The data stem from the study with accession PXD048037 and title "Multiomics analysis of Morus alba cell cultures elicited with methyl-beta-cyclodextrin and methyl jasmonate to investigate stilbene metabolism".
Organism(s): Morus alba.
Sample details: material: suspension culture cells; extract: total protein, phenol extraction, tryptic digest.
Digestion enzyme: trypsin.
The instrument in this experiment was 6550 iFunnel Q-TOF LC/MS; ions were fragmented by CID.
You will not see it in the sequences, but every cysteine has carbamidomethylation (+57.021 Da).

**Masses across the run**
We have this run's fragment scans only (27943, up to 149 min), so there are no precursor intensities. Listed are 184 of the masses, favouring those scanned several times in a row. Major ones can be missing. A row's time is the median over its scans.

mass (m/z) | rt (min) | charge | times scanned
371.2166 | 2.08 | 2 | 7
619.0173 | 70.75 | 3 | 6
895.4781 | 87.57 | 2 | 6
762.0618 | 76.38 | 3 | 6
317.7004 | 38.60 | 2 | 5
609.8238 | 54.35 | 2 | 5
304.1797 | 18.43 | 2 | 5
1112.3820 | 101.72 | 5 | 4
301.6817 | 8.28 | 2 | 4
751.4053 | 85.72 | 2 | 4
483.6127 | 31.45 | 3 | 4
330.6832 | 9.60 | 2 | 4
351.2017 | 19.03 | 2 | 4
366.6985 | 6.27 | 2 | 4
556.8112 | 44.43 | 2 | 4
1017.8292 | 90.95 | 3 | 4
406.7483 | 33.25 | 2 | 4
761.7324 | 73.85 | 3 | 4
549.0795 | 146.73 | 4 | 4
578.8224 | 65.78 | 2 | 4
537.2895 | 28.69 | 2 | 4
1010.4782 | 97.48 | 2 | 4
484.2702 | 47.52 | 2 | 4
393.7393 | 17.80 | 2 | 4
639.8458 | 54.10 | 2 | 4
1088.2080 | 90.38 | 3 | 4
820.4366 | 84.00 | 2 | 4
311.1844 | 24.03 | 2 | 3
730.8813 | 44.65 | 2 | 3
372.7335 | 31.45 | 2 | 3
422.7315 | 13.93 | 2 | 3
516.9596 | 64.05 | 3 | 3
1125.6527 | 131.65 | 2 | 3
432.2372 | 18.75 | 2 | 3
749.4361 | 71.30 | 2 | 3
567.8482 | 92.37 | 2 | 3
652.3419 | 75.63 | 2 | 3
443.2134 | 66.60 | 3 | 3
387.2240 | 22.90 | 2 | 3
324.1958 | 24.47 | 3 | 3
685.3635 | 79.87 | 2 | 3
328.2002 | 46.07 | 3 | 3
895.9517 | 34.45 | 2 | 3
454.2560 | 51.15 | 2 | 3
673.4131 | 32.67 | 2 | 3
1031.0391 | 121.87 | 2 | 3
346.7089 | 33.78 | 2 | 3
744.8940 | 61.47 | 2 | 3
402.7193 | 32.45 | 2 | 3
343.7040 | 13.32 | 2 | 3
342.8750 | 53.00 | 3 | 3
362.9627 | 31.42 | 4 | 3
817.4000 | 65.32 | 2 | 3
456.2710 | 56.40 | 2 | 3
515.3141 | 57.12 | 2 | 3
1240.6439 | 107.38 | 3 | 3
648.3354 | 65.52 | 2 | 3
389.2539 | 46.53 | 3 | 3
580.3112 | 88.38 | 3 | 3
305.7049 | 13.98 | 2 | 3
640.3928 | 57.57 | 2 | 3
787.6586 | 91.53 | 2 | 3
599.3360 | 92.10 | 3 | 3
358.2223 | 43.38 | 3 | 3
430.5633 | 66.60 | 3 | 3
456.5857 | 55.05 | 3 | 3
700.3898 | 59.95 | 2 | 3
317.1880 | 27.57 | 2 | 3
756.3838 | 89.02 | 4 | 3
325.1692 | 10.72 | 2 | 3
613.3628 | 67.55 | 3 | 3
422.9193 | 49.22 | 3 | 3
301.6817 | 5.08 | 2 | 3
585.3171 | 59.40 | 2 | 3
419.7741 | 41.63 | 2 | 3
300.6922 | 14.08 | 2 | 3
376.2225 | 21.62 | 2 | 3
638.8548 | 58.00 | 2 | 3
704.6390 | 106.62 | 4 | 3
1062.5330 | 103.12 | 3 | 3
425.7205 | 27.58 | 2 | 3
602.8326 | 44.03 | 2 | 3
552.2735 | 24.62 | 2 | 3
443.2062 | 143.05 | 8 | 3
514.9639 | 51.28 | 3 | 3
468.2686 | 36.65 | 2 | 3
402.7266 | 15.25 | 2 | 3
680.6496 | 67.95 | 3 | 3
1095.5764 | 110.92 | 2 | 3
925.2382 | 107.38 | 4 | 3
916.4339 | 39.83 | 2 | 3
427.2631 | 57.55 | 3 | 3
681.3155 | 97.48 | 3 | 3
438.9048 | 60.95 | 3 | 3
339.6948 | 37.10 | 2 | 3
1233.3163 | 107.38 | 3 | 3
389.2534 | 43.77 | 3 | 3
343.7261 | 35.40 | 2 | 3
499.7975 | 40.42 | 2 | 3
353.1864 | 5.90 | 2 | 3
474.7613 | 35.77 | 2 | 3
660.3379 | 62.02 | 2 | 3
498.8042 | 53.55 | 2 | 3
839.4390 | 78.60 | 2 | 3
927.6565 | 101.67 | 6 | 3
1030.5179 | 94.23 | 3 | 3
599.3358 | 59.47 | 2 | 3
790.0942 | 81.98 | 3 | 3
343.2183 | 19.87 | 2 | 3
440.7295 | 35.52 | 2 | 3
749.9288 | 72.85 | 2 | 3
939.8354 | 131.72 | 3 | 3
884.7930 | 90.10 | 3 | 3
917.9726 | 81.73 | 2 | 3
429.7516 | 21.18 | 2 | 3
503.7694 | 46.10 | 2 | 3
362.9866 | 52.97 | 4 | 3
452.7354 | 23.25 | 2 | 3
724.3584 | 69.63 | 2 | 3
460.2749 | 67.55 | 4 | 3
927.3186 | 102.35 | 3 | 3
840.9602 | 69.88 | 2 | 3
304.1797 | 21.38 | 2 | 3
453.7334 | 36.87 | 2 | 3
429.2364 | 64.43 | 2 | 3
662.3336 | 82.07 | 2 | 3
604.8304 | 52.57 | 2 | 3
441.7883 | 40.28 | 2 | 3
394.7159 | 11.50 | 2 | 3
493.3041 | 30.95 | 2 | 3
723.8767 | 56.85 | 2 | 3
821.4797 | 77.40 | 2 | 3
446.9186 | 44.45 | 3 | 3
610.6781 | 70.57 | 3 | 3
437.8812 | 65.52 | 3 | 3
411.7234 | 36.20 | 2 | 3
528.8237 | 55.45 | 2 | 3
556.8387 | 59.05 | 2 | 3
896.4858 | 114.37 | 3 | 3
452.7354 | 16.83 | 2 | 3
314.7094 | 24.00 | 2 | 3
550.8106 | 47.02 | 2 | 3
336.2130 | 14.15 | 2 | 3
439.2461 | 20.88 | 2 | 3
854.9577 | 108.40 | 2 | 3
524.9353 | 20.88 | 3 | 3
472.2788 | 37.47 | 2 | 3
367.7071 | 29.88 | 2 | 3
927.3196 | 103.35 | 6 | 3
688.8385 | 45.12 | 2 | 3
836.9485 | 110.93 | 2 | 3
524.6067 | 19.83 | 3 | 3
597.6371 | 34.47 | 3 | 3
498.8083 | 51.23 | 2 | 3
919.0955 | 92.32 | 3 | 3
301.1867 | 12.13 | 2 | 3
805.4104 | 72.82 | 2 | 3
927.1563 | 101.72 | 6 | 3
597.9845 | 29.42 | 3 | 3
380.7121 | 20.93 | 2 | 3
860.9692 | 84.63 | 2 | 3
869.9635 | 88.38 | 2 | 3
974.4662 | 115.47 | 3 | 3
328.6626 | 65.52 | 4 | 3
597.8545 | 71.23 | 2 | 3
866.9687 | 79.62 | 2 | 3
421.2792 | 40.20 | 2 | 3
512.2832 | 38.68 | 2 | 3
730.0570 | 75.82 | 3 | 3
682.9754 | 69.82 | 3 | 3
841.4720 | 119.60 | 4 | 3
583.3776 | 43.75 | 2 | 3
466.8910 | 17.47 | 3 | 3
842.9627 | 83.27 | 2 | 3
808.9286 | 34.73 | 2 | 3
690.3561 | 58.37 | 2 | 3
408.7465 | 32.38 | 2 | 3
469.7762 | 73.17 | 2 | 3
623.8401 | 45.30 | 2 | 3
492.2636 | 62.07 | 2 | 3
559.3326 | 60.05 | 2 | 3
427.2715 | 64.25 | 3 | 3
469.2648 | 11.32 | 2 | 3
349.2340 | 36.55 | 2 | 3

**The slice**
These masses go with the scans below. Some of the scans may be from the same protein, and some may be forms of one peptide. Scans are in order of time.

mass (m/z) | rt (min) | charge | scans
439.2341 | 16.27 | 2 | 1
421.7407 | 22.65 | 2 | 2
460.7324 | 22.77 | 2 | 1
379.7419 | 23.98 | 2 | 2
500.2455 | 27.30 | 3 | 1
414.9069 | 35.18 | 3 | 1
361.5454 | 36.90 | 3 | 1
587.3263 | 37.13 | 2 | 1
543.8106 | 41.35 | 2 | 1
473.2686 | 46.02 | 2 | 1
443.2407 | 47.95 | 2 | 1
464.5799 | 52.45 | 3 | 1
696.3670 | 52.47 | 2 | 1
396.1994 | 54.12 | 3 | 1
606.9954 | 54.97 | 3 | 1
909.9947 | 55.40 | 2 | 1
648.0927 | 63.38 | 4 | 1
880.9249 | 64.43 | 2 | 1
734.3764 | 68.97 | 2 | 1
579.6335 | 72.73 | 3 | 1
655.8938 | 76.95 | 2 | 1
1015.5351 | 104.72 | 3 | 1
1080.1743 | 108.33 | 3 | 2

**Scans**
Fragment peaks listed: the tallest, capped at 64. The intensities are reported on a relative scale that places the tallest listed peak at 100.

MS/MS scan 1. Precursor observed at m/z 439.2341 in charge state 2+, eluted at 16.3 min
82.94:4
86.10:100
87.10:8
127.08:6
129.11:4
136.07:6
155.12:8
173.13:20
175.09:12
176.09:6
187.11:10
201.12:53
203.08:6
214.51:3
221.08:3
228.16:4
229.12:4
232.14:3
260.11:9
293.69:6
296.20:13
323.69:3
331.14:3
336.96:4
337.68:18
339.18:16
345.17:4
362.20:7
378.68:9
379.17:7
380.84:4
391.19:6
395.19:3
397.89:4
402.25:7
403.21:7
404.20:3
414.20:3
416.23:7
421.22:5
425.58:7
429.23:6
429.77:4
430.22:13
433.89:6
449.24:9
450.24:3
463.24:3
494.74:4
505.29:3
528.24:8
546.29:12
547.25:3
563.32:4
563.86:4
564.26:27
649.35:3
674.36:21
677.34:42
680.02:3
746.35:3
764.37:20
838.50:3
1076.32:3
Assigned peaks: [(362.20, "y(3)"), (449.24, "y(4)"), (564.26, "y(5)"), (677.34, "y(6)"), (339.18, "y(6)++"), (764.37, "y(7)"), (201.12, "b(2)"), (429.23, "b(4)"), (345.17, "y(3)-NH3"), (746.35, "y(7)-H2O"), (296.20, "b(3)-H2O"), (173.13, "a(2)"), (430.22, "p-H2O++"), (229.12, "internal ID"), (86.10, "L/I immonium"), (87.10, "L/I immonium isotope")]
Peptide: LSIDSQSK (high, 98%)
Source protein: YTH domain-containing family protein (L484_005073, W9RKE2, Morus notabilis)

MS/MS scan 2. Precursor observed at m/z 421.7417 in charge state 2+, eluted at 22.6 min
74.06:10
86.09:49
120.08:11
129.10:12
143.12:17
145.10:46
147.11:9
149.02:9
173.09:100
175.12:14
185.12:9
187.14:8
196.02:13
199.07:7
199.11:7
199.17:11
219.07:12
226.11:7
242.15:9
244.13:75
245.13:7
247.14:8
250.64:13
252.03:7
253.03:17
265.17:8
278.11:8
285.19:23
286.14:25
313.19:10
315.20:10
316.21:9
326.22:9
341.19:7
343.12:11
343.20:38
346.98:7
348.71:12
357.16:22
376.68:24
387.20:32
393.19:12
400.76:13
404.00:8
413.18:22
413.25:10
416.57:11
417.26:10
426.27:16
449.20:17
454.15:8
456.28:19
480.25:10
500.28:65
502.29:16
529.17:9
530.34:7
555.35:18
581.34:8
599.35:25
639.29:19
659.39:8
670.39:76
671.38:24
Assigned peaks: [(175.12, "y(1)"), (387.20, "y(3)"), (500.28, "y(4)"), (250.64, "y(4)++"), (599.35, "y(5)"), (670.39, "y(6)"), (173.09, "b(2)"), (244.13, "b(3)"), (343.20, "b(4)"), (456.28, "b(5)"), (581.34, "y(5)-H2O"), (226.11, "b(3)-H2O"), (74.06, "a(1)"), (145.10, "a(2)"), (315.20, "a(4)"), (242.15, "internal AAV"), (86.09, "L/I immonium")]
Peptide: TAAVIPDR (fairly high, 95%)
Source protein: YTH domain-containing family protein (L484_005073, W9RKE2, Morus notabilis)

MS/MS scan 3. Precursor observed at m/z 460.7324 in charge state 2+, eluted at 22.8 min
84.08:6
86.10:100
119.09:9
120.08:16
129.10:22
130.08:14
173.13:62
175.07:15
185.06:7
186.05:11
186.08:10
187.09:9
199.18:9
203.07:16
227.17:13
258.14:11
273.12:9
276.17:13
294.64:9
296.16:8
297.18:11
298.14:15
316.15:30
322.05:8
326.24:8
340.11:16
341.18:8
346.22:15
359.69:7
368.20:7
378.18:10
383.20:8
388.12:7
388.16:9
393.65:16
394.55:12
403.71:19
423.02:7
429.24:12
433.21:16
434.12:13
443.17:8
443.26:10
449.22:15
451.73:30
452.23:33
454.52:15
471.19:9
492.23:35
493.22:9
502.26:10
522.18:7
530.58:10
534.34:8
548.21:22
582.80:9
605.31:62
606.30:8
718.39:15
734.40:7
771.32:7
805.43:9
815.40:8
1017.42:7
Assigned peaks: [(378.18, "y(3)"), (492.23, "y(4)"), (605.31, "y(5)"), (718.39, "y(6)"), (805.43, "y(7)"), (203.07, "b(2)"), (316.15, "b(3)"), (429.24, "b(4)"), (129.10, "y(1)-H2O"), (185.06, "b(2)-H2O"), (298.14, "b(3)-H2O"), (175.07, "a(2)"), (451.73, "p-H2O++"), (388.16, "internal INC"), (86.10, "L/I immonium"), (452.23, "p-H2O++ isotope")]
Peptide: DSLINCAK (fairly high, 90%)
Source protein: T-complex protein 1 subunit alpha (L484_021782, W9R3R8, Morus notabilis)

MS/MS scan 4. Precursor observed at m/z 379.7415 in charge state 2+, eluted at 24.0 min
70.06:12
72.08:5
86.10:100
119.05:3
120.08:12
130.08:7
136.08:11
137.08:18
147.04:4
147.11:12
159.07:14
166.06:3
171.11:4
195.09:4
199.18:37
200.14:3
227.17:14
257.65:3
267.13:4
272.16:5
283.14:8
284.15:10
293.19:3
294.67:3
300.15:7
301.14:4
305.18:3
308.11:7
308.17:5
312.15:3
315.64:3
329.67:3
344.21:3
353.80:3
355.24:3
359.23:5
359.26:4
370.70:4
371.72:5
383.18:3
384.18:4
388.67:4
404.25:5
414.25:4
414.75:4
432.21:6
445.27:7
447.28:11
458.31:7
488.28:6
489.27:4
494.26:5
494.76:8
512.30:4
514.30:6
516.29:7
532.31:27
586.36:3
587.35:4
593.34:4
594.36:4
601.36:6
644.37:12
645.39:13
Assigned peaks: [(147.11, "y(1)"), (305.18, "y(3)"), (404.25, "y(4)"), (532.31, "y(5)"), (645.39, "y(6)"), (227.17, "b(2)"), (355.24, "b(3)"), (514.30, "y(5)-H2O"), (257.65, "y(5)-H2O++"), (594.36, "b(6)-H2O"), (199.18, "a(2)"), (72.08, "V immonium"), (86.10, "L/I immonium")]
Peptide: LLQVGTK (low, 50%); LLQASVK (very low, 20%)
Source protein: Acylpyruvase FAHD1 (L484_007204, W9SF71, Morus notabilis), if the peptide is right

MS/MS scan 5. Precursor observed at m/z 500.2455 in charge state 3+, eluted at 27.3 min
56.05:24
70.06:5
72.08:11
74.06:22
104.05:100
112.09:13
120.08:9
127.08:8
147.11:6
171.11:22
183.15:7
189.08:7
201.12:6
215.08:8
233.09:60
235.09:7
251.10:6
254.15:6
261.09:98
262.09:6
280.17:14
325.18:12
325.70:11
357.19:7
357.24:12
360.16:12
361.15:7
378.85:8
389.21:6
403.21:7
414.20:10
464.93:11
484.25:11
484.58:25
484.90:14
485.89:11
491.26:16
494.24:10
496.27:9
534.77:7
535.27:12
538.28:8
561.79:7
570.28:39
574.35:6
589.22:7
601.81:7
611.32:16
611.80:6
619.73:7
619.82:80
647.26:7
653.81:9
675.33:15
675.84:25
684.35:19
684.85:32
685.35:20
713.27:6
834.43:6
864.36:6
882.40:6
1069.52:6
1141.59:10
Assigned peaks: [(147.11, "y(1)"), (74.06, "y(1)++"), (484.25, "y(8)++"), (534.77, "y(9)++"), (570.28, "y(10)++"), (619.82, "y(11)++"), (684.35, "y(12)++"), (261.09, "b(2)"), (360.16, "b(3)"), (647.26, "b(6)"), (611.32, "y(11)-NH3++"), (675.33, "y(12)-H2O++"), (675.84, "y(12)-NH3++"), (233.09, "a(2)"), (494.24, "p-H2O+++"), (171.11, "internal VA"), (70.06, "P immonium"), (72.08, "V immonium"), (104.05, "M immonium")]
Peptide: MEVATDEQHTPIK (high, 99%)
Source protein: inorganic diphosphatase (L484_010420, W9QRG5, Morus notabilis)

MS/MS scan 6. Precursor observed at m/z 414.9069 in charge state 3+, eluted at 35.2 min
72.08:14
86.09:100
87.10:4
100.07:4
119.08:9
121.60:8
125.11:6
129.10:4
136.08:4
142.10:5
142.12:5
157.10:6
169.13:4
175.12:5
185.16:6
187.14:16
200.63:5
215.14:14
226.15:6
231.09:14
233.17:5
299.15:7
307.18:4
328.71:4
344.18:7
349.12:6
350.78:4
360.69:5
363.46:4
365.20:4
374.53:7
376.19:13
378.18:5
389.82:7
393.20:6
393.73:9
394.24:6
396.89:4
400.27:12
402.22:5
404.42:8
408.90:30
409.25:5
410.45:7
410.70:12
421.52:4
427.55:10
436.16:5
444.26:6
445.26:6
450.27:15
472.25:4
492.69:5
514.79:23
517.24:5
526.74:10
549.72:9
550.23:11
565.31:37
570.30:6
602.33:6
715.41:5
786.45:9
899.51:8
Assigned peaks: [(175.12, "y(1)"), (400.27, "y(3)"), (200.63, "y(3)++"), (602.33, "y(5)"), (715.41, "y(6)"), (786.45, "y(7)"), (393.73, "y(7)++"), (450.27, "y(8)++"), (514.79, "y(9)++"), (565.31, "y(10)++"), (215.14, "b(2)"), (344.18, "b(3)"), (187.14, "a(2)"), (408.90, "p-H2O+++"), (86.09, "L/I immonium"), (87.10, "L/I immonium isotope")]
Peptide: LTEIALSDPKR (high, 99%)
Source protein: Putative transcription factor PosF21 (L484_019401, W9SFG5, Morus notabilis)

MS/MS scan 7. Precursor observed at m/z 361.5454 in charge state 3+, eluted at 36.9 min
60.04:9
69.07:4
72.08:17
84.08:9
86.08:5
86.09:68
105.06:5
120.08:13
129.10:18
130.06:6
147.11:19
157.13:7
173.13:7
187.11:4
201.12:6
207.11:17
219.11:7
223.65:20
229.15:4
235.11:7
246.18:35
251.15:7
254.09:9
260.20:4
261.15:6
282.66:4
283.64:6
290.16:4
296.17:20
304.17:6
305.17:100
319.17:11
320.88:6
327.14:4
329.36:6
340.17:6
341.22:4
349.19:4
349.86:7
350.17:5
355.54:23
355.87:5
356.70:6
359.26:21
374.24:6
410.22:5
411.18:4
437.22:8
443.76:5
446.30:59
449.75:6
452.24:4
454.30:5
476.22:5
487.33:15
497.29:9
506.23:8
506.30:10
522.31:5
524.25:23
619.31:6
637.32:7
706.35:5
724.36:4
Assigned peaks: [(147.11, "y(1)"), (246.18, "y(2)"), (359.26, "y(3)"), (446.30, "y(4)"), (223.65, "y(4)++"), (449.75, "y(8)++"), (506.30, "y(9)++"), (437.22, "b(4)"), (219.11, "b(4)++"), (524.25, "b(5)"), (637.32, "b(6)"), (319.17, "b(6)++"), (724.36, "b(7)"), (129.10, "y(1)-H2O"), (229.15, "y(2)-NH3"), (497.29, "y(9)-H2O++"), (506.23, "b(5)-H2O"), (619.31, "b(6)-H2O"), (706.35, "b(7)-H2O"), (410.22, "b(8)-H2O++"), (157.13, "a(2)"), (355.54, "p-H2O+++"), (355.87, "p-NH3+++"), (173.13, "internal SL-CO"), (201.12, "internal SL"), (251.15, "internal LH"), (60.04, "S immonium"), (72.08, "V immonium"), (84.08, "K-NH3 immonium"), (86.09, "L/I immonium")]
Peptide: ALHDSLSIVK (high, 99%)
Source protein: T-complex protein 1 subunit alpha (L484_021782, W9R3R8, Morus notabilis)

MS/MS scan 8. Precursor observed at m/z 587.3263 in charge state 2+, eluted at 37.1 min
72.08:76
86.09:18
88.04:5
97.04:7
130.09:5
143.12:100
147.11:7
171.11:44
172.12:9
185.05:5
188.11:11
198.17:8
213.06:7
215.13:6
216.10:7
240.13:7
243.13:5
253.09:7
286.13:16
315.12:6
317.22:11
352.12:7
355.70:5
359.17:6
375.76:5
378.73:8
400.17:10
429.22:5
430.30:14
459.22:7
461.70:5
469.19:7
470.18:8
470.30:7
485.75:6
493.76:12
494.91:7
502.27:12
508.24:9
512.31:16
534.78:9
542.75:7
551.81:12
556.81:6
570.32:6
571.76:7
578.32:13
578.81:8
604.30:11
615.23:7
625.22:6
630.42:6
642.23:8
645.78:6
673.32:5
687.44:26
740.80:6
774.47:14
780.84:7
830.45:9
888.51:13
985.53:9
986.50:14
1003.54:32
Assigned peaks: [(147.11, "y(1)"), (317.22, "y(3)"), (430.30, "y(4)"), (630.42, "y(6)"), (687.44, "y(7)"), (774.47, "y(8)"), (888.51, "y(9)"), (1003.54, "y(10)"), (502.27, "y(10)++"), (551.81, "y(11)++"), (171.11, "b(2)"), (286.13, "b(3)"), (378.73, "y(8)-H2O++"), (985.53, "y(10)-H2O"), (986.50, "y(10)-NH3"), (493.76, "y(10)-NH3++"), (143.12, "a(2)"), (578.32, "p-H2O++"), (578.81, "p-NH3++"), (72.08, "V immonium"), (86.09, "L/I immonium")]
Peptide: AVDNSGTVIGIK (high, 99%)
Source protein: Proteasome subunit alpha type (L484_013680, W9QQK4, Morus notabilis)

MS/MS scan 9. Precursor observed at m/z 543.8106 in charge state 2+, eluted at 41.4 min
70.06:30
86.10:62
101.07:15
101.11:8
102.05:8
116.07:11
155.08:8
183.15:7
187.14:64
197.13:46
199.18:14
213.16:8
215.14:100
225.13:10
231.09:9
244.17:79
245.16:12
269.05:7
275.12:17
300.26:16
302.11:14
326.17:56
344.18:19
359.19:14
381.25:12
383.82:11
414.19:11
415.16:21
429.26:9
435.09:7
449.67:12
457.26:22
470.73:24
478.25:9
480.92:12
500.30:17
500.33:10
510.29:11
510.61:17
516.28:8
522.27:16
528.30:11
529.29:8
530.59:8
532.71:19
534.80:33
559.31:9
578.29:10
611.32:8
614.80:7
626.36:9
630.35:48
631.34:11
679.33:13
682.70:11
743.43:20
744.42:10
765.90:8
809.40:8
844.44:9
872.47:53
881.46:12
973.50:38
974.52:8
Against scan 6, the neutral mass is about 156.09 Da lighter. The peaks in common include scan 6's b(2) and b(3). Shifted by that mass: scan 6's y(6) to 559.31 (y(5) here), y(7) to 630.35 (y(6) here).
Assigned peaks: [(244.17, "y(2)"), (359.19, "y(3)"), (559.31, "y(5)"), (630.35, "y(6)"), (743.43, "y(7)"), (872.47, "y(8)"), (215.14, "b(2)"), (344.18, "b(3)"), (457.26, "b(4)"), (528.30, "b(5)"), (197.13, "b(2)-H2O"), (326.17, "b(3)-H2O"), (510.29, "b(5)-H2O"), (187.14, "a(2)"), (534.80, "p-H2O++"), (70.06, "P immonium"), (86.10, "L/I immonium"), (101.11, "K immonium")]
Peptide: LTEIALSDPK (fairly high, 90%)
Source protein: Putative transcription factor PosF21 (L484_019401, W9SFG5, Morus notabilis)

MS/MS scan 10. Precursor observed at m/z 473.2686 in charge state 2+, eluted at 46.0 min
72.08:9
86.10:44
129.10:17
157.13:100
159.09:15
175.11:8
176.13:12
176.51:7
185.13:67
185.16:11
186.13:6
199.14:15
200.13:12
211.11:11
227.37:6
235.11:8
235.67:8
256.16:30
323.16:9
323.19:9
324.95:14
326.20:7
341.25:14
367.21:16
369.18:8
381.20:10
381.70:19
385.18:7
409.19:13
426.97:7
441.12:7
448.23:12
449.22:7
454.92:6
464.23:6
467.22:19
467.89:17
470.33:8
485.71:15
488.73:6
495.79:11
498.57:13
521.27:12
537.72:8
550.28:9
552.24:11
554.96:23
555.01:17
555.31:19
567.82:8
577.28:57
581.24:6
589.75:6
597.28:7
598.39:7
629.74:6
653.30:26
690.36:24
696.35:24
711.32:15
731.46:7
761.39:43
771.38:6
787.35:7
Assigned peaks: [(448.23, "y(3)"), (577.28, "y(4)"), (690.36, "y(5)"), (761.39, "y(6)"), (381.20, "y(6)++"), (185.13, "b(2)"), (256.16, "b(3)"), (157.13, "a(2)"), (86.10, "L/I immonium")]
Peptide: AIALELCR (fairly high, 90%)
Source protein: dynamin GTPase (L484_012638, W9SHM5, Morus notabilis)

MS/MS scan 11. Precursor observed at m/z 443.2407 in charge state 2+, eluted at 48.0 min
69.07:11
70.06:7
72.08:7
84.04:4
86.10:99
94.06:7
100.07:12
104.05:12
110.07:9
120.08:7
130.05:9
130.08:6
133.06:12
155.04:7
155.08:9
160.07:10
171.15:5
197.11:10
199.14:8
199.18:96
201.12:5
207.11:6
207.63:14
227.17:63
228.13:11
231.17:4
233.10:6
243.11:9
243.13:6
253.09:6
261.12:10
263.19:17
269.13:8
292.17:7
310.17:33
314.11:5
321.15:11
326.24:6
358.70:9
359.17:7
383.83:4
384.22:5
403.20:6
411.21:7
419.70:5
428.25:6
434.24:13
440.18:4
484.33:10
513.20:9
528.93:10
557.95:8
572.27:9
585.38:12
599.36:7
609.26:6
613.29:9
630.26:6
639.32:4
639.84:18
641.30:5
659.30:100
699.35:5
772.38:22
Assigned peaks: [(310.17, "y(2)"), (572.27, "y(4)"), (659.30, "y(5)"), (772.38, "y(6)"), (227.17, "b(2)"), (130.08, "y(1)-NH3"), (321.15, "y(5)-H2O++"), (199.18, "a(2)"), (201.12, "internal LS"), (513.20, "internal SFDY"), (86.10, "L/I immonium"), (120.08, "F immonium")]
Peptide: ILSFDYK (fairly high, 95%)
Source protein: Putative G3BP-like protein (L484_021031, W9QR06, Morus notabilis)

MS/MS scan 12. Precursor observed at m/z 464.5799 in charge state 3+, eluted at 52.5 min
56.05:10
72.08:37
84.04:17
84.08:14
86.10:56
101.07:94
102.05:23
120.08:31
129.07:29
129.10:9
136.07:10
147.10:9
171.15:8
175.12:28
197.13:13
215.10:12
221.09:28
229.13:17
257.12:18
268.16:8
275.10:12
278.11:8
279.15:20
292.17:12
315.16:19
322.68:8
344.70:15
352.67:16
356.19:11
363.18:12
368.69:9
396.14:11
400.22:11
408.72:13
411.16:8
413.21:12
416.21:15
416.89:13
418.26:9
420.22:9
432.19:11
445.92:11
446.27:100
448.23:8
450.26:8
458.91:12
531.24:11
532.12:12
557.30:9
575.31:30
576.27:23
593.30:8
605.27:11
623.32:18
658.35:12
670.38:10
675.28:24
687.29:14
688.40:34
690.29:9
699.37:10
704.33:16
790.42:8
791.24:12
Assigned peaks: [(175.12, "y(1)"), (446.27, "y(4)"), (575.31, "y(5)"), (688.40, "y(6)"), (344.70, "y(6)++"), (408.72, "y(7)++"), (129.07, "b(2)"), (257.12, "b(3)"), (576.27, "b(6)"), (704.33, "b(7)"), (557.30, "y(5)-H2O"), (279.15, "y(5)-H2O++"), (670.38, "y(6)-H2O"), (400.22, "y(7)-NH3++"), (623.32, "y(11)-H2O++"), (101.07, "a(2)"), (229.13, "a(3)"), (458.91, "p-NH3+++"), (221.09, "internal YG"), (72.08, "V immonium"), (84.04, "E-H2O immonium"), (86.10, "L/I immonium"), (102.05, "E immonium"), (136.07, "Y immonium")]
Peptide: GAQYGVQIESALR (high, 99%)
Source protein: Chalcone-flavonone isomerase family protein (CHI3, A0A0M4KLL4, Morus alba)

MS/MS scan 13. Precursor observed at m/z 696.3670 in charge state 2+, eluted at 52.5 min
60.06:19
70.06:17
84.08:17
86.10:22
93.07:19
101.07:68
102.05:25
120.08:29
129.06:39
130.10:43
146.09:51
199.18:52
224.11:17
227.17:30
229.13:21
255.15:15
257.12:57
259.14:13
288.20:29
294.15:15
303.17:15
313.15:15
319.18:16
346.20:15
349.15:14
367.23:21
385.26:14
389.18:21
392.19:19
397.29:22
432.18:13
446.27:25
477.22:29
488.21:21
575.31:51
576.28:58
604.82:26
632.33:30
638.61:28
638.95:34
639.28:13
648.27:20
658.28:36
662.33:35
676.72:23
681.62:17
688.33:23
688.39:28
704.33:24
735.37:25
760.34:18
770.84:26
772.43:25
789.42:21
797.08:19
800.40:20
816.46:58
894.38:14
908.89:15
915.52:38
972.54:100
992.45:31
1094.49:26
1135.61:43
The same neutral mass as scan 12, at another charge and at about the same time. Recurring here: that scan's b(2), b(3), b(6), b(7), y(4), y(5) and y(6).
Assigned peaks: [(288.20, "y(2)"), (446.27, "y(4)"), (575.31, "y(5)"), (688.39, "y(6)"), (816.46, "y(7)"), (915.52, "y(8)"), (972.54, "y(9)"), (1135.61, "y(10)"), (632.33, "y(11)++"), (129.06, "b(2)"), (257.12, "b(3)"), (477.22, "b(5)"), (576.28, "b(6)"), (704.33, "b(7)"), (800.40, "b(8)-NH3"), (101.07, "a(2)"), (229.13, "a(3)"), (349.15, "internal QYG"), (86.10, "L/I immonium")]
Peptide: GAQYGVQIESALR (high, 99%)
Source protein: Chalcone-flavonone isomerase family protein (CHI3, A0A0M4KLL4, Morus alba)

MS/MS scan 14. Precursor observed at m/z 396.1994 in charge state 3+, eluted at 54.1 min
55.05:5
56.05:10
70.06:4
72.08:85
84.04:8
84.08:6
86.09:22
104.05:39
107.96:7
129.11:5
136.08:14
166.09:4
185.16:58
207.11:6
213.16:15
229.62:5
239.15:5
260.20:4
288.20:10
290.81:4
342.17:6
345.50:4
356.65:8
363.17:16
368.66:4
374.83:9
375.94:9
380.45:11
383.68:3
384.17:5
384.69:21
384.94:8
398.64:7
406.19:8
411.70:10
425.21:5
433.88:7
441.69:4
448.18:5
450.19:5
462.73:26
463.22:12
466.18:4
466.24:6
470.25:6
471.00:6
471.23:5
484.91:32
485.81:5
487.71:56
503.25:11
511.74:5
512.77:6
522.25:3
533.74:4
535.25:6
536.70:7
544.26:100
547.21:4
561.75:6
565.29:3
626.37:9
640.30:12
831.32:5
Assigned peaks: none
Peptide: no peptide assigned

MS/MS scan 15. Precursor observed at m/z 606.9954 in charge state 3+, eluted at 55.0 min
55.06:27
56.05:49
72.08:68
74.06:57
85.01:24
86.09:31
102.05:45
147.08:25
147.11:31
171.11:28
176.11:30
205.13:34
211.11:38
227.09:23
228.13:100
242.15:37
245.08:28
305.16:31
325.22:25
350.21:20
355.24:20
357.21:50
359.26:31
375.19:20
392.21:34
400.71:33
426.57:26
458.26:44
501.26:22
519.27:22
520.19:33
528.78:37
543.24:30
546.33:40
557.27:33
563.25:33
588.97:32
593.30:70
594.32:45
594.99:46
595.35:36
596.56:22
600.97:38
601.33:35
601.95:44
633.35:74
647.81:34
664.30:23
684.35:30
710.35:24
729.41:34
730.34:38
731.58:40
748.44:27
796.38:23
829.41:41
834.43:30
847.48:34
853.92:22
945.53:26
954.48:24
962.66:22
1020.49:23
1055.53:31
Assigned peaks: [(74.06, "y(1)++"), (546.33, "y(5)"), (633.35, "y(6)"), (847.48, "y(8)"), (228.13, "b(2)"), (458.26, "y(4)-NH3"), (729.41, "y(7)-NH3"), (211.11, "b(2)-NH3"), (954.48, "b(9)-H2O"), (1055.53, "b(10)-H2O"), (601.33, "p-NH3+++"), (72.08, "V immonium"), (86.09, "L/I immonium"), (102.05, "E immonium")]
Peptide: VQTLQTEATTLSAQVTK (fairly high, 90%)
Source protein: Putative transcription factor PosF21 (L484_019401, W9SFG5, Morus notabilis)

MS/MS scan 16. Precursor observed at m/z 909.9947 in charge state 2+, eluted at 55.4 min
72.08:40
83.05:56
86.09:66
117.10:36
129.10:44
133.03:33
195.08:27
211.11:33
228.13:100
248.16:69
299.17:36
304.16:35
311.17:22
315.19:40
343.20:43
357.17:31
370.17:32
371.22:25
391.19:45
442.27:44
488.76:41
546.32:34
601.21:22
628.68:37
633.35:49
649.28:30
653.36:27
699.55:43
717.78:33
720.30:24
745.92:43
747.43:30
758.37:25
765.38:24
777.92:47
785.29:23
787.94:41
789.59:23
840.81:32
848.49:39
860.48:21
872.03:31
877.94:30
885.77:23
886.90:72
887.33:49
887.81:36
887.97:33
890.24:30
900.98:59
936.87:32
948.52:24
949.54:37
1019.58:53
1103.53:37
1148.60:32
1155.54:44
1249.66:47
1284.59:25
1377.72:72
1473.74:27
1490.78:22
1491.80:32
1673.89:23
The same neutral mass as scan 15, in a different charge state and at about the same time. Shared peaks include scan 15's b(2), y(5) and y(6).
Assigned peaks: [(248.16, "y(2)"), (546.32, "y(5)"), (633.35, "y(6)"), (948.52, "y(9)"), (1019.58, "y(10)"), (1148.60, "y(11)"), (1249.66, "y(12)"), (1377.72, "y(13)"), (1490.78, "y(14)"), (745.92, "y(14)++"), (228.13, "b(2)"), (442.27, "b(4)"), (211.11, "b(2)-NH3"), (311.17, "b(3)-H2O"), (653.36, "b(6)-H2O"), (900.98, "p-H2O++"), (343.20, "internal QTL"), (72.08, "V immonium"), (86.09, "L/I immonium")]
Peptide: VQTLQTEATTLSAQVTK (high, 99%)
Source protein: Putative transcription factor PosF21 (L484_019401, W9SFG5, Morus notabilis)

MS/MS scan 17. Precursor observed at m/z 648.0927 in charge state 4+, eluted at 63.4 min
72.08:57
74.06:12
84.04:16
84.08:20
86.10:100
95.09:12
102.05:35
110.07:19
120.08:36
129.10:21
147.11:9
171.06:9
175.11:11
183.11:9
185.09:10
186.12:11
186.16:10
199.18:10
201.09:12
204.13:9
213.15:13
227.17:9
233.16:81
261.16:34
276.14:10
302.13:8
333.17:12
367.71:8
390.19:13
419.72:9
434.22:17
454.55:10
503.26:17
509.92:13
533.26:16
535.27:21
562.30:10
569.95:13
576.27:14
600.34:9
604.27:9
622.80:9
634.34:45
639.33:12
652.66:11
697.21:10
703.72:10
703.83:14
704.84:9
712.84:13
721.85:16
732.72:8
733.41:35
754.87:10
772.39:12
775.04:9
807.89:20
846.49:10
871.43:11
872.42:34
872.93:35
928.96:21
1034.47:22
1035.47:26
Assigned peaks: [(147.11, "y(1)"), (74.06, "y(1)++"), (204.13, "y(2)"), (333.17, "y(3)"), (434.22, "y(4)"), (535.27, "y(5)"), (634.34, "y(6)"), (733.41, "y(7)"), (846.49, "y(8)"), (419.72, "b(7)++"), (721.85, "b(13)++"), (772.39, "b(14)++"), (807.89, "b(15)++"), (872.42, "b(16)++"), (928.96, "b(17)++"), (652.66, "b(18)+++"), (129.10, "y(1)-H2O"), (712.84, "b(13)-H2O++"), (302.13, "internal TAE"), (72.08, "V immonium"), (84.04, "E-H2O immonium"), (84.08, "K-NH3 immonium"), (86.10, "L/I immonium"), (102.05, "E immonium"), (110.07, "H immonium"), (120.08, "F immonium")]
Peptide: HSVITYHFPATSTTAEIVVTTEGK (fairly high, 90%)
Source protein: Chalcone-flavonone isomerase family protein (CHI3, A0A0M4KLL4, Morus alba)

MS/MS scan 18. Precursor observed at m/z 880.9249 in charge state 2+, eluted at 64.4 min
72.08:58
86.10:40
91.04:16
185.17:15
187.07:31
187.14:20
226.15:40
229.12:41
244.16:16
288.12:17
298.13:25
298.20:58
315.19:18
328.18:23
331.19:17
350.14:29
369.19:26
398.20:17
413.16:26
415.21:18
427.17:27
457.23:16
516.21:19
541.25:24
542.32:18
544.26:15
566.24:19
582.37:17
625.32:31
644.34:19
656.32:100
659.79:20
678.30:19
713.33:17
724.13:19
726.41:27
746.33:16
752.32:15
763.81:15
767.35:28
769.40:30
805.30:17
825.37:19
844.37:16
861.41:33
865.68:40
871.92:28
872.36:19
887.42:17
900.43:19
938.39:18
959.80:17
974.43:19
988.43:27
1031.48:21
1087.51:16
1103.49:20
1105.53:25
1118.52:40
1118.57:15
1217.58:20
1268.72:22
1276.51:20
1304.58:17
Assigned peaks: [(244.16, "y(2)"), (315.19, "y(3)"), (656.32, "y(6)"), (769.40, "y(7)"), (900.43, "y(8)"), (1031.48, "y(9)"), (1118.52, "y(10)"), (1217.58, "y(11)"), (229.12, "b(2)"), (328.18, "b(3)"), (457.23, "b(4)"), (544.26, "b(5)"), (861.41, "b(8)"), (1105.53, "b(10)"), (226.15, "y(2)-H2O"), (541.25, "y(5)-H2O"), (625.32, "b(6)-H2O"), (974.43, "b(9)-H2O"), (1087.51, "b(10)-H2O"), (871.92, "p-H2O++"), (413.16, "internal PEDA"), (415.21, "internal VESV"), (72.08, "V immonium"), (86.10, "L/I immonium")]
Peptide: VEVESVSMMIPEDAPK (high, 99%)
Source protein: Putative G3BP-like protein (L484_021031, W9QR06, Morus notabilis)

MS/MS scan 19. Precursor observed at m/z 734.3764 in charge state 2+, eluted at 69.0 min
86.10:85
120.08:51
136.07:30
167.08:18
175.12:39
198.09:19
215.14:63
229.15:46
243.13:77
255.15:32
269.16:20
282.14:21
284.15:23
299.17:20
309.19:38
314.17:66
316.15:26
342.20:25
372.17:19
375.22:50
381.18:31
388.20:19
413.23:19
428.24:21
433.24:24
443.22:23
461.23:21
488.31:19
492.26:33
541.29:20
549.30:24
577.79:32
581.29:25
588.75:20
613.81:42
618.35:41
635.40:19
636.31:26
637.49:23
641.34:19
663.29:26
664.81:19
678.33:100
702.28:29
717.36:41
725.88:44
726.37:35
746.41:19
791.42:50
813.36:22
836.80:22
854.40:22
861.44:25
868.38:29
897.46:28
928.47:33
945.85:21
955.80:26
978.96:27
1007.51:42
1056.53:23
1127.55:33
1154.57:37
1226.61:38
Assigned peaks: [(618.35, "y(6)"), (746.41, "y(7)"), (1007.51, "y(9)"), (1154.57, "y(10)"), (577.79, "y(10)++"), (243.13, "b(2)"), (314.17, "b(3)"), (461.23, "b(4)"), (443.22, "b(4)-H2O"), (215.14, "a(2)"), (433.24, "a(4)"), (86.10, "L/I immonium"), (120.08, "F immonium")]
Peptide: ELAFFNQALEGTK (fairly high, 90%)
Source protein: rRNA-processing protein EBP2-like protein (L484_012206, W9QN96, Morus notabilis)

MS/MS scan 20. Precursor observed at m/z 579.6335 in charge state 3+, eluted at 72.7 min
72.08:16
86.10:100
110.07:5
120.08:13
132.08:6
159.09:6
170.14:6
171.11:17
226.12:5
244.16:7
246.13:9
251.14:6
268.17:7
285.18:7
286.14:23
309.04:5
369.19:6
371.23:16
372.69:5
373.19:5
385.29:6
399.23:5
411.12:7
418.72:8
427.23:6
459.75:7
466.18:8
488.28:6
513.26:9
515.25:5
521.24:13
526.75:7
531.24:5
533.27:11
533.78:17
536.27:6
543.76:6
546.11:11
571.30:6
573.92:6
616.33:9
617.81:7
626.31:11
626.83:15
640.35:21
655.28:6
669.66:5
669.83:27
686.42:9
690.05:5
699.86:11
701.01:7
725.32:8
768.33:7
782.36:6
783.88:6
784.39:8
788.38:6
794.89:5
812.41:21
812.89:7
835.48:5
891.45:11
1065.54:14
Assigned peaks: [(640.35, "y(5)"), (427.23, "y(7)++"), (1065.54, "y(9)"), (533.27, "y(9)++"), (626.31, "y(10)++"), (669.83, "y(11)++"), (783.88, "y(13)++"), (171.11, "b(2)"), (286.14, "b(3)"), (399.23, "b(4)"), (418.72, "y(7)-NH3++"), (617.81, "y(10)-NH3++"), (72.08, "V immonium"), (86.10, "L/I immonium"), (110.07, "H immonium"), (159.09, "W immonium")]
Peptide: LGDISWPDNVGWIHK (high, 99%)
Source protein: rRNA-processing protein EBP2-like protein (L484_012206, W9QN96, Morus notabilis)

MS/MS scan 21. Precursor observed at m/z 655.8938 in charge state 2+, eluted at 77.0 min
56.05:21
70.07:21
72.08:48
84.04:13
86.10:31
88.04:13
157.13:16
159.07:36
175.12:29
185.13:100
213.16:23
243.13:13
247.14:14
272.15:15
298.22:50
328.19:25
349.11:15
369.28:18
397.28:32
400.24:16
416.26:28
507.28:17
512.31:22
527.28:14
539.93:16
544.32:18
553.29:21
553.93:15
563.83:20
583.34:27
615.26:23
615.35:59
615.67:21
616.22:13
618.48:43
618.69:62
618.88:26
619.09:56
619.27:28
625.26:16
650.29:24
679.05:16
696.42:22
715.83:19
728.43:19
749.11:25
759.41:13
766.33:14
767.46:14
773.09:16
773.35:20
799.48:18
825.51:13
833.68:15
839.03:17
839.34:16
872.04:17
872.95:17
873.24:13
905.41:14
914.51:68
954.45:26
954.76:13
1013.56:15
Assigned peaks: [(175.12, "y(1)"), (416.26, "y(3)"), (544.32, "y(4)"), (615.35, "y(5)"), (728.43, "y(6)"), (799.48, "y(7)"), (400.24, "y(7)++"), (914.51, "y(8)"), (1013.56, "y(9)"), (507.28, "y(9)++"), (563.83, "y(10)++"), (185.13, "b(2)"), (298.22, "b(3)"), (397.28, "b(4)"), (512.31, "b(5)"), (583.34, "b(6)"), (696.42, "b(7)"), (767.46, "b(8)"), (527.28, "y(4)-NH3"), (157.13, "a(2)"), (369.28, "a(4)"), (213.16, "internal LV"), (328.19, "internal LVD"), (72.08, "V immonium"), (84.04, "Q-NH3 immonium"), (86.10, "L/I immonium"), (88.04, "D immonium")]
Peptide: IALVDALAQQIR (high, 99%)
Source protein: dynamin GTPase (L484_012638, W9SHM5, Morus notabilis)

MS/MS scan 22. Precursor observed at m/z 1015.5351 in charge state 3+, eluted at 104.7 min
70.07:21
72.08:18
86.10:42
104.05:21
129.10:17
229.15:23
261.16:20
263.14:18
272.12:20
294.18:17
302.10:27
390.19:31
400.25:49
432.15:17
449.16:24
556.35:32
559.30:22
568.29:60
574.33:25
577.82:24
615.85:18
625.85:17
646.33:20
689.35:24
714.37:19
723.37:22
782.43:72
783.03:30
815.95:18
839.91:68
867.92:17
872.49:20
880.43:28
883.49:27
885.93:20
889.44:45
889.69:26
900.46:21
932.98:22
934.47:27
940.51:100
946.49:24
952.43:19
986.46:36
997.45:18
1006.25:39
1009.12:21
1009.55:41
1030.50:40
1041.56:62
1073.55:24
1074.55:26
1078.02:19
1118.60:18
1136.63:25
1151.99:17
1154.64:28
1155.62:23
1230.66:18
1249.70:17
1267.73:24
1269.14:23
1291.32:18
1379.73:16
Assigned peaks: [(400.25, "y(4)"), (556.35, "y(6)"), (782.43, "y(8)"), (883.49, "y(9)"), (940.51, "y(10)"), (1041.56, "y(11)"), (1154.64, "y(12)"), (577.82, "y(12)++"), (1267.73, "y(13)"), (559.30, "b(10)++"), (1230.66, "b(11)"), (689.35, "b(12)++"), (839.91, "b(15)++"), (889.44, "b(16)++"), (229.15, "y(2)-NH3"), (1136.63, "y(12)-H2O"), (1249.70, "y(13)-H2O"), (625.85, "y(13)-NH3++"), (880.43, "b(16)-H2O++"), (1009.55, "p-H2O+++"), (261.16, "internal LF"), (302.10, "internal EGD"), (70.07, "P immonium"), (72.08, "V immonium"), (86.10, "L/I immonium"), (104.05, "M immonium")]
Peptide: LISHISSFMTLFEGDVILTGTPEGVGPVK (fairly high, 90%)
Source protein: Acylpyruvase FAHD1 (L484_007204, W9SF71, Morus notabilis)

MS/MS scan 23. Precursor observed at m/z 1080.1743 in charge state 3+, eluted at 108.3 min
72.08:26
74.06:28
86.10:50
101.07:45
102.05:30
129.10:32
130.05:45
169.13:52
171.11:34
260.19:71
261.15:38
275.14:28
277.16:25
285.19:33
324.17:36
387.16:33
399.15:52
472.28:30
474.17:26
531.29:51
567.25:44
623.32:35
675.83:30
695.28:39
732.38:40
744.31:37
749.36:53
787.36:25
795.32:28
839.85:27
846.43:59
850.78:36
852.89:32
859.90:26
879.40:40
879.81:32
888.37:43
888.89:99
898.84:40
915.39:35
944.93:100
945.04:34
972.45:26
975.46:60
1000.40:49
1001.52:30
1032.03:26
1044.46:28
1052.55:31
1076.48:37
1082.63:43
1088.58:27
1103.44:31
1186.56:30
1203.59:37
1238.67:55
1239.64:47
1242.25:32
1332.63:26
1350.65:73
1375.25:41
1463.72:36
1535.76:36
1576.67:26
Assigned peaks: none
Peptide: no peptide assigned

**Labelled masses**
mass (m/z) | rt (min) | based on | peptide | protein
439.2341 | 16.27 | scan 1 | LSIDSQSK | YTH domain-containing family protein (W9RKE2)
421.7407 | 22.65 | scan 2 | TAAVIPDR | YTH domain-containing family protein (W9RKE2)
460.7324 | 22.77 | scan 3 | DSLINCAK | T-complex protein 1 subunit alpha (W9R3R8)
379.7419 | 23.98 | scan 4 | LLQVGTK (uncertain) | Acylpyruvase FAHD1 (W9SF71), if the peptide is right
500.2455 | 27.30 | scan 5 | MEVATDEQHTPIK | inorganic diphosphatase (W9QRG5)
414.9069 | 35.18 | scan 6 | LTEIALSDPKR | Putative transcription factor PosF21 (W9SFG5)
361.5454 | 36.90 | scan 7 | ALHDSLSIVK | T-complex protein 1 subunit alpha (W9R3R8)
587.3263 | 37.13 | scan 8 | AVDNSGTVIGIK | Proteasome subunit alpha type (W9QQK4)
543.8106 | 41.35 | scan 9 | LTEIALSDPK | Putative transcription factor PosF21 (W9SFG5)
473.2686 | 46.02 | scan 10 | AIALELCR | dynamin GTPase (W9SHM5)
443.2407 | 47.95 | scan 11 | ILSFDYK | Putative G3BP-like protein (W9QR06)
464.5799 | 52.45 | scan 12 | GAQYGVQIESALR | CHI3
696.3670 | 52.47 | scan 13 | GAQYGVQIESALR | CHI3
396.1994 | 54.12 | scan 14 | unknown | -
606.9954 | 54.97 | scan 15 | VQTLQTEATTLSAQVTK | Putative transcription factor PosF21 (W9SFG5)
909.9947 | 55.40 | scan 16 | VQTLQTEATTLSAQVTK | Putative transcription factor PosF21 (W9SFG5)
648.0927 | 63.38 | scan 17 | HSVITYHFPATSTTAEIVVTTEGK | CHI3
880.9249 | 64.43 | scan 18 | VEVESVSMMIPEDAPK | Putative G3BP-like protein (W9QR06)
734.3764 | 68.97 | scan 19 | ELAFFNQALEGTK | rRNA-processing protein EBP2-like protein (W9QN96)
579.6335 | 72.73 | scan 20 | LGDISWPDNVGWIHK | rRNA-processing protein EBP2-like protein (W9QN96)
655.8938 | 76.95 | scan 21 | IALVDALAQQIR | dynamin GTPase (W9SHM5)
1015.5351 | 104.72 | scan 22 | LISHISSFMTLFEGDVILTGTPEGVGPVK | Acylpyruvase FAHD1 (W9SF71)
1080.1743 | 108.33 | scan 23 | unknown | -

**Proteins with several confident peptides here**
- Scans 1 and 2: 2 peptides of YTH domain-containing family protein (L484_005073, W9RKE2, Morus notabilis). These scans cover residues 26-33 and 440-447 of its 714 residues.
- Scans 3 and 7: 2 peptides of T-complex protein 1 subunit alpha (L484_021782, W9R3R8, Morus notabilis). These scans cover residues 149-156 and 406-415 of its 557 residues.
- Scans 6, 9, 15 and 16: 3 peptides of Putative transcription factor PosF21 (L484_019401, W9SFG5, Morus notabilis). These scans cover residues 368-378 and 407-423 of its 546 residues.
- Scans 10 and 21: 2 peptides of dynamin GTPase (L484_012638, W9SHM5, Morus notabilis). These scans cover residues 287-298 and 339-346 of its 925 residues.
- Scans 11 and 18: 2 peptides of Putative G3BP-like protein (L484_021031, W9QR06, Morus notabilis). These scans cover residues 68-74 and 219-234 of its 465 residues.
- Scans 12, 13 and 17: 2 peptides of Chalcone-flavonone isomerase family protein (CHI3, A0A0M4KLL4, Morus alba). These scans cover residues 97-109 and 141-164 of its 208 residues.
- Scans 19 and 20: 2 peptides of rRNA-processing protein EBP2-like protein (L484_012206, W9QN96, Morus notabilis). These scans cover residues 65-79 and 99-111 of its 299 residues.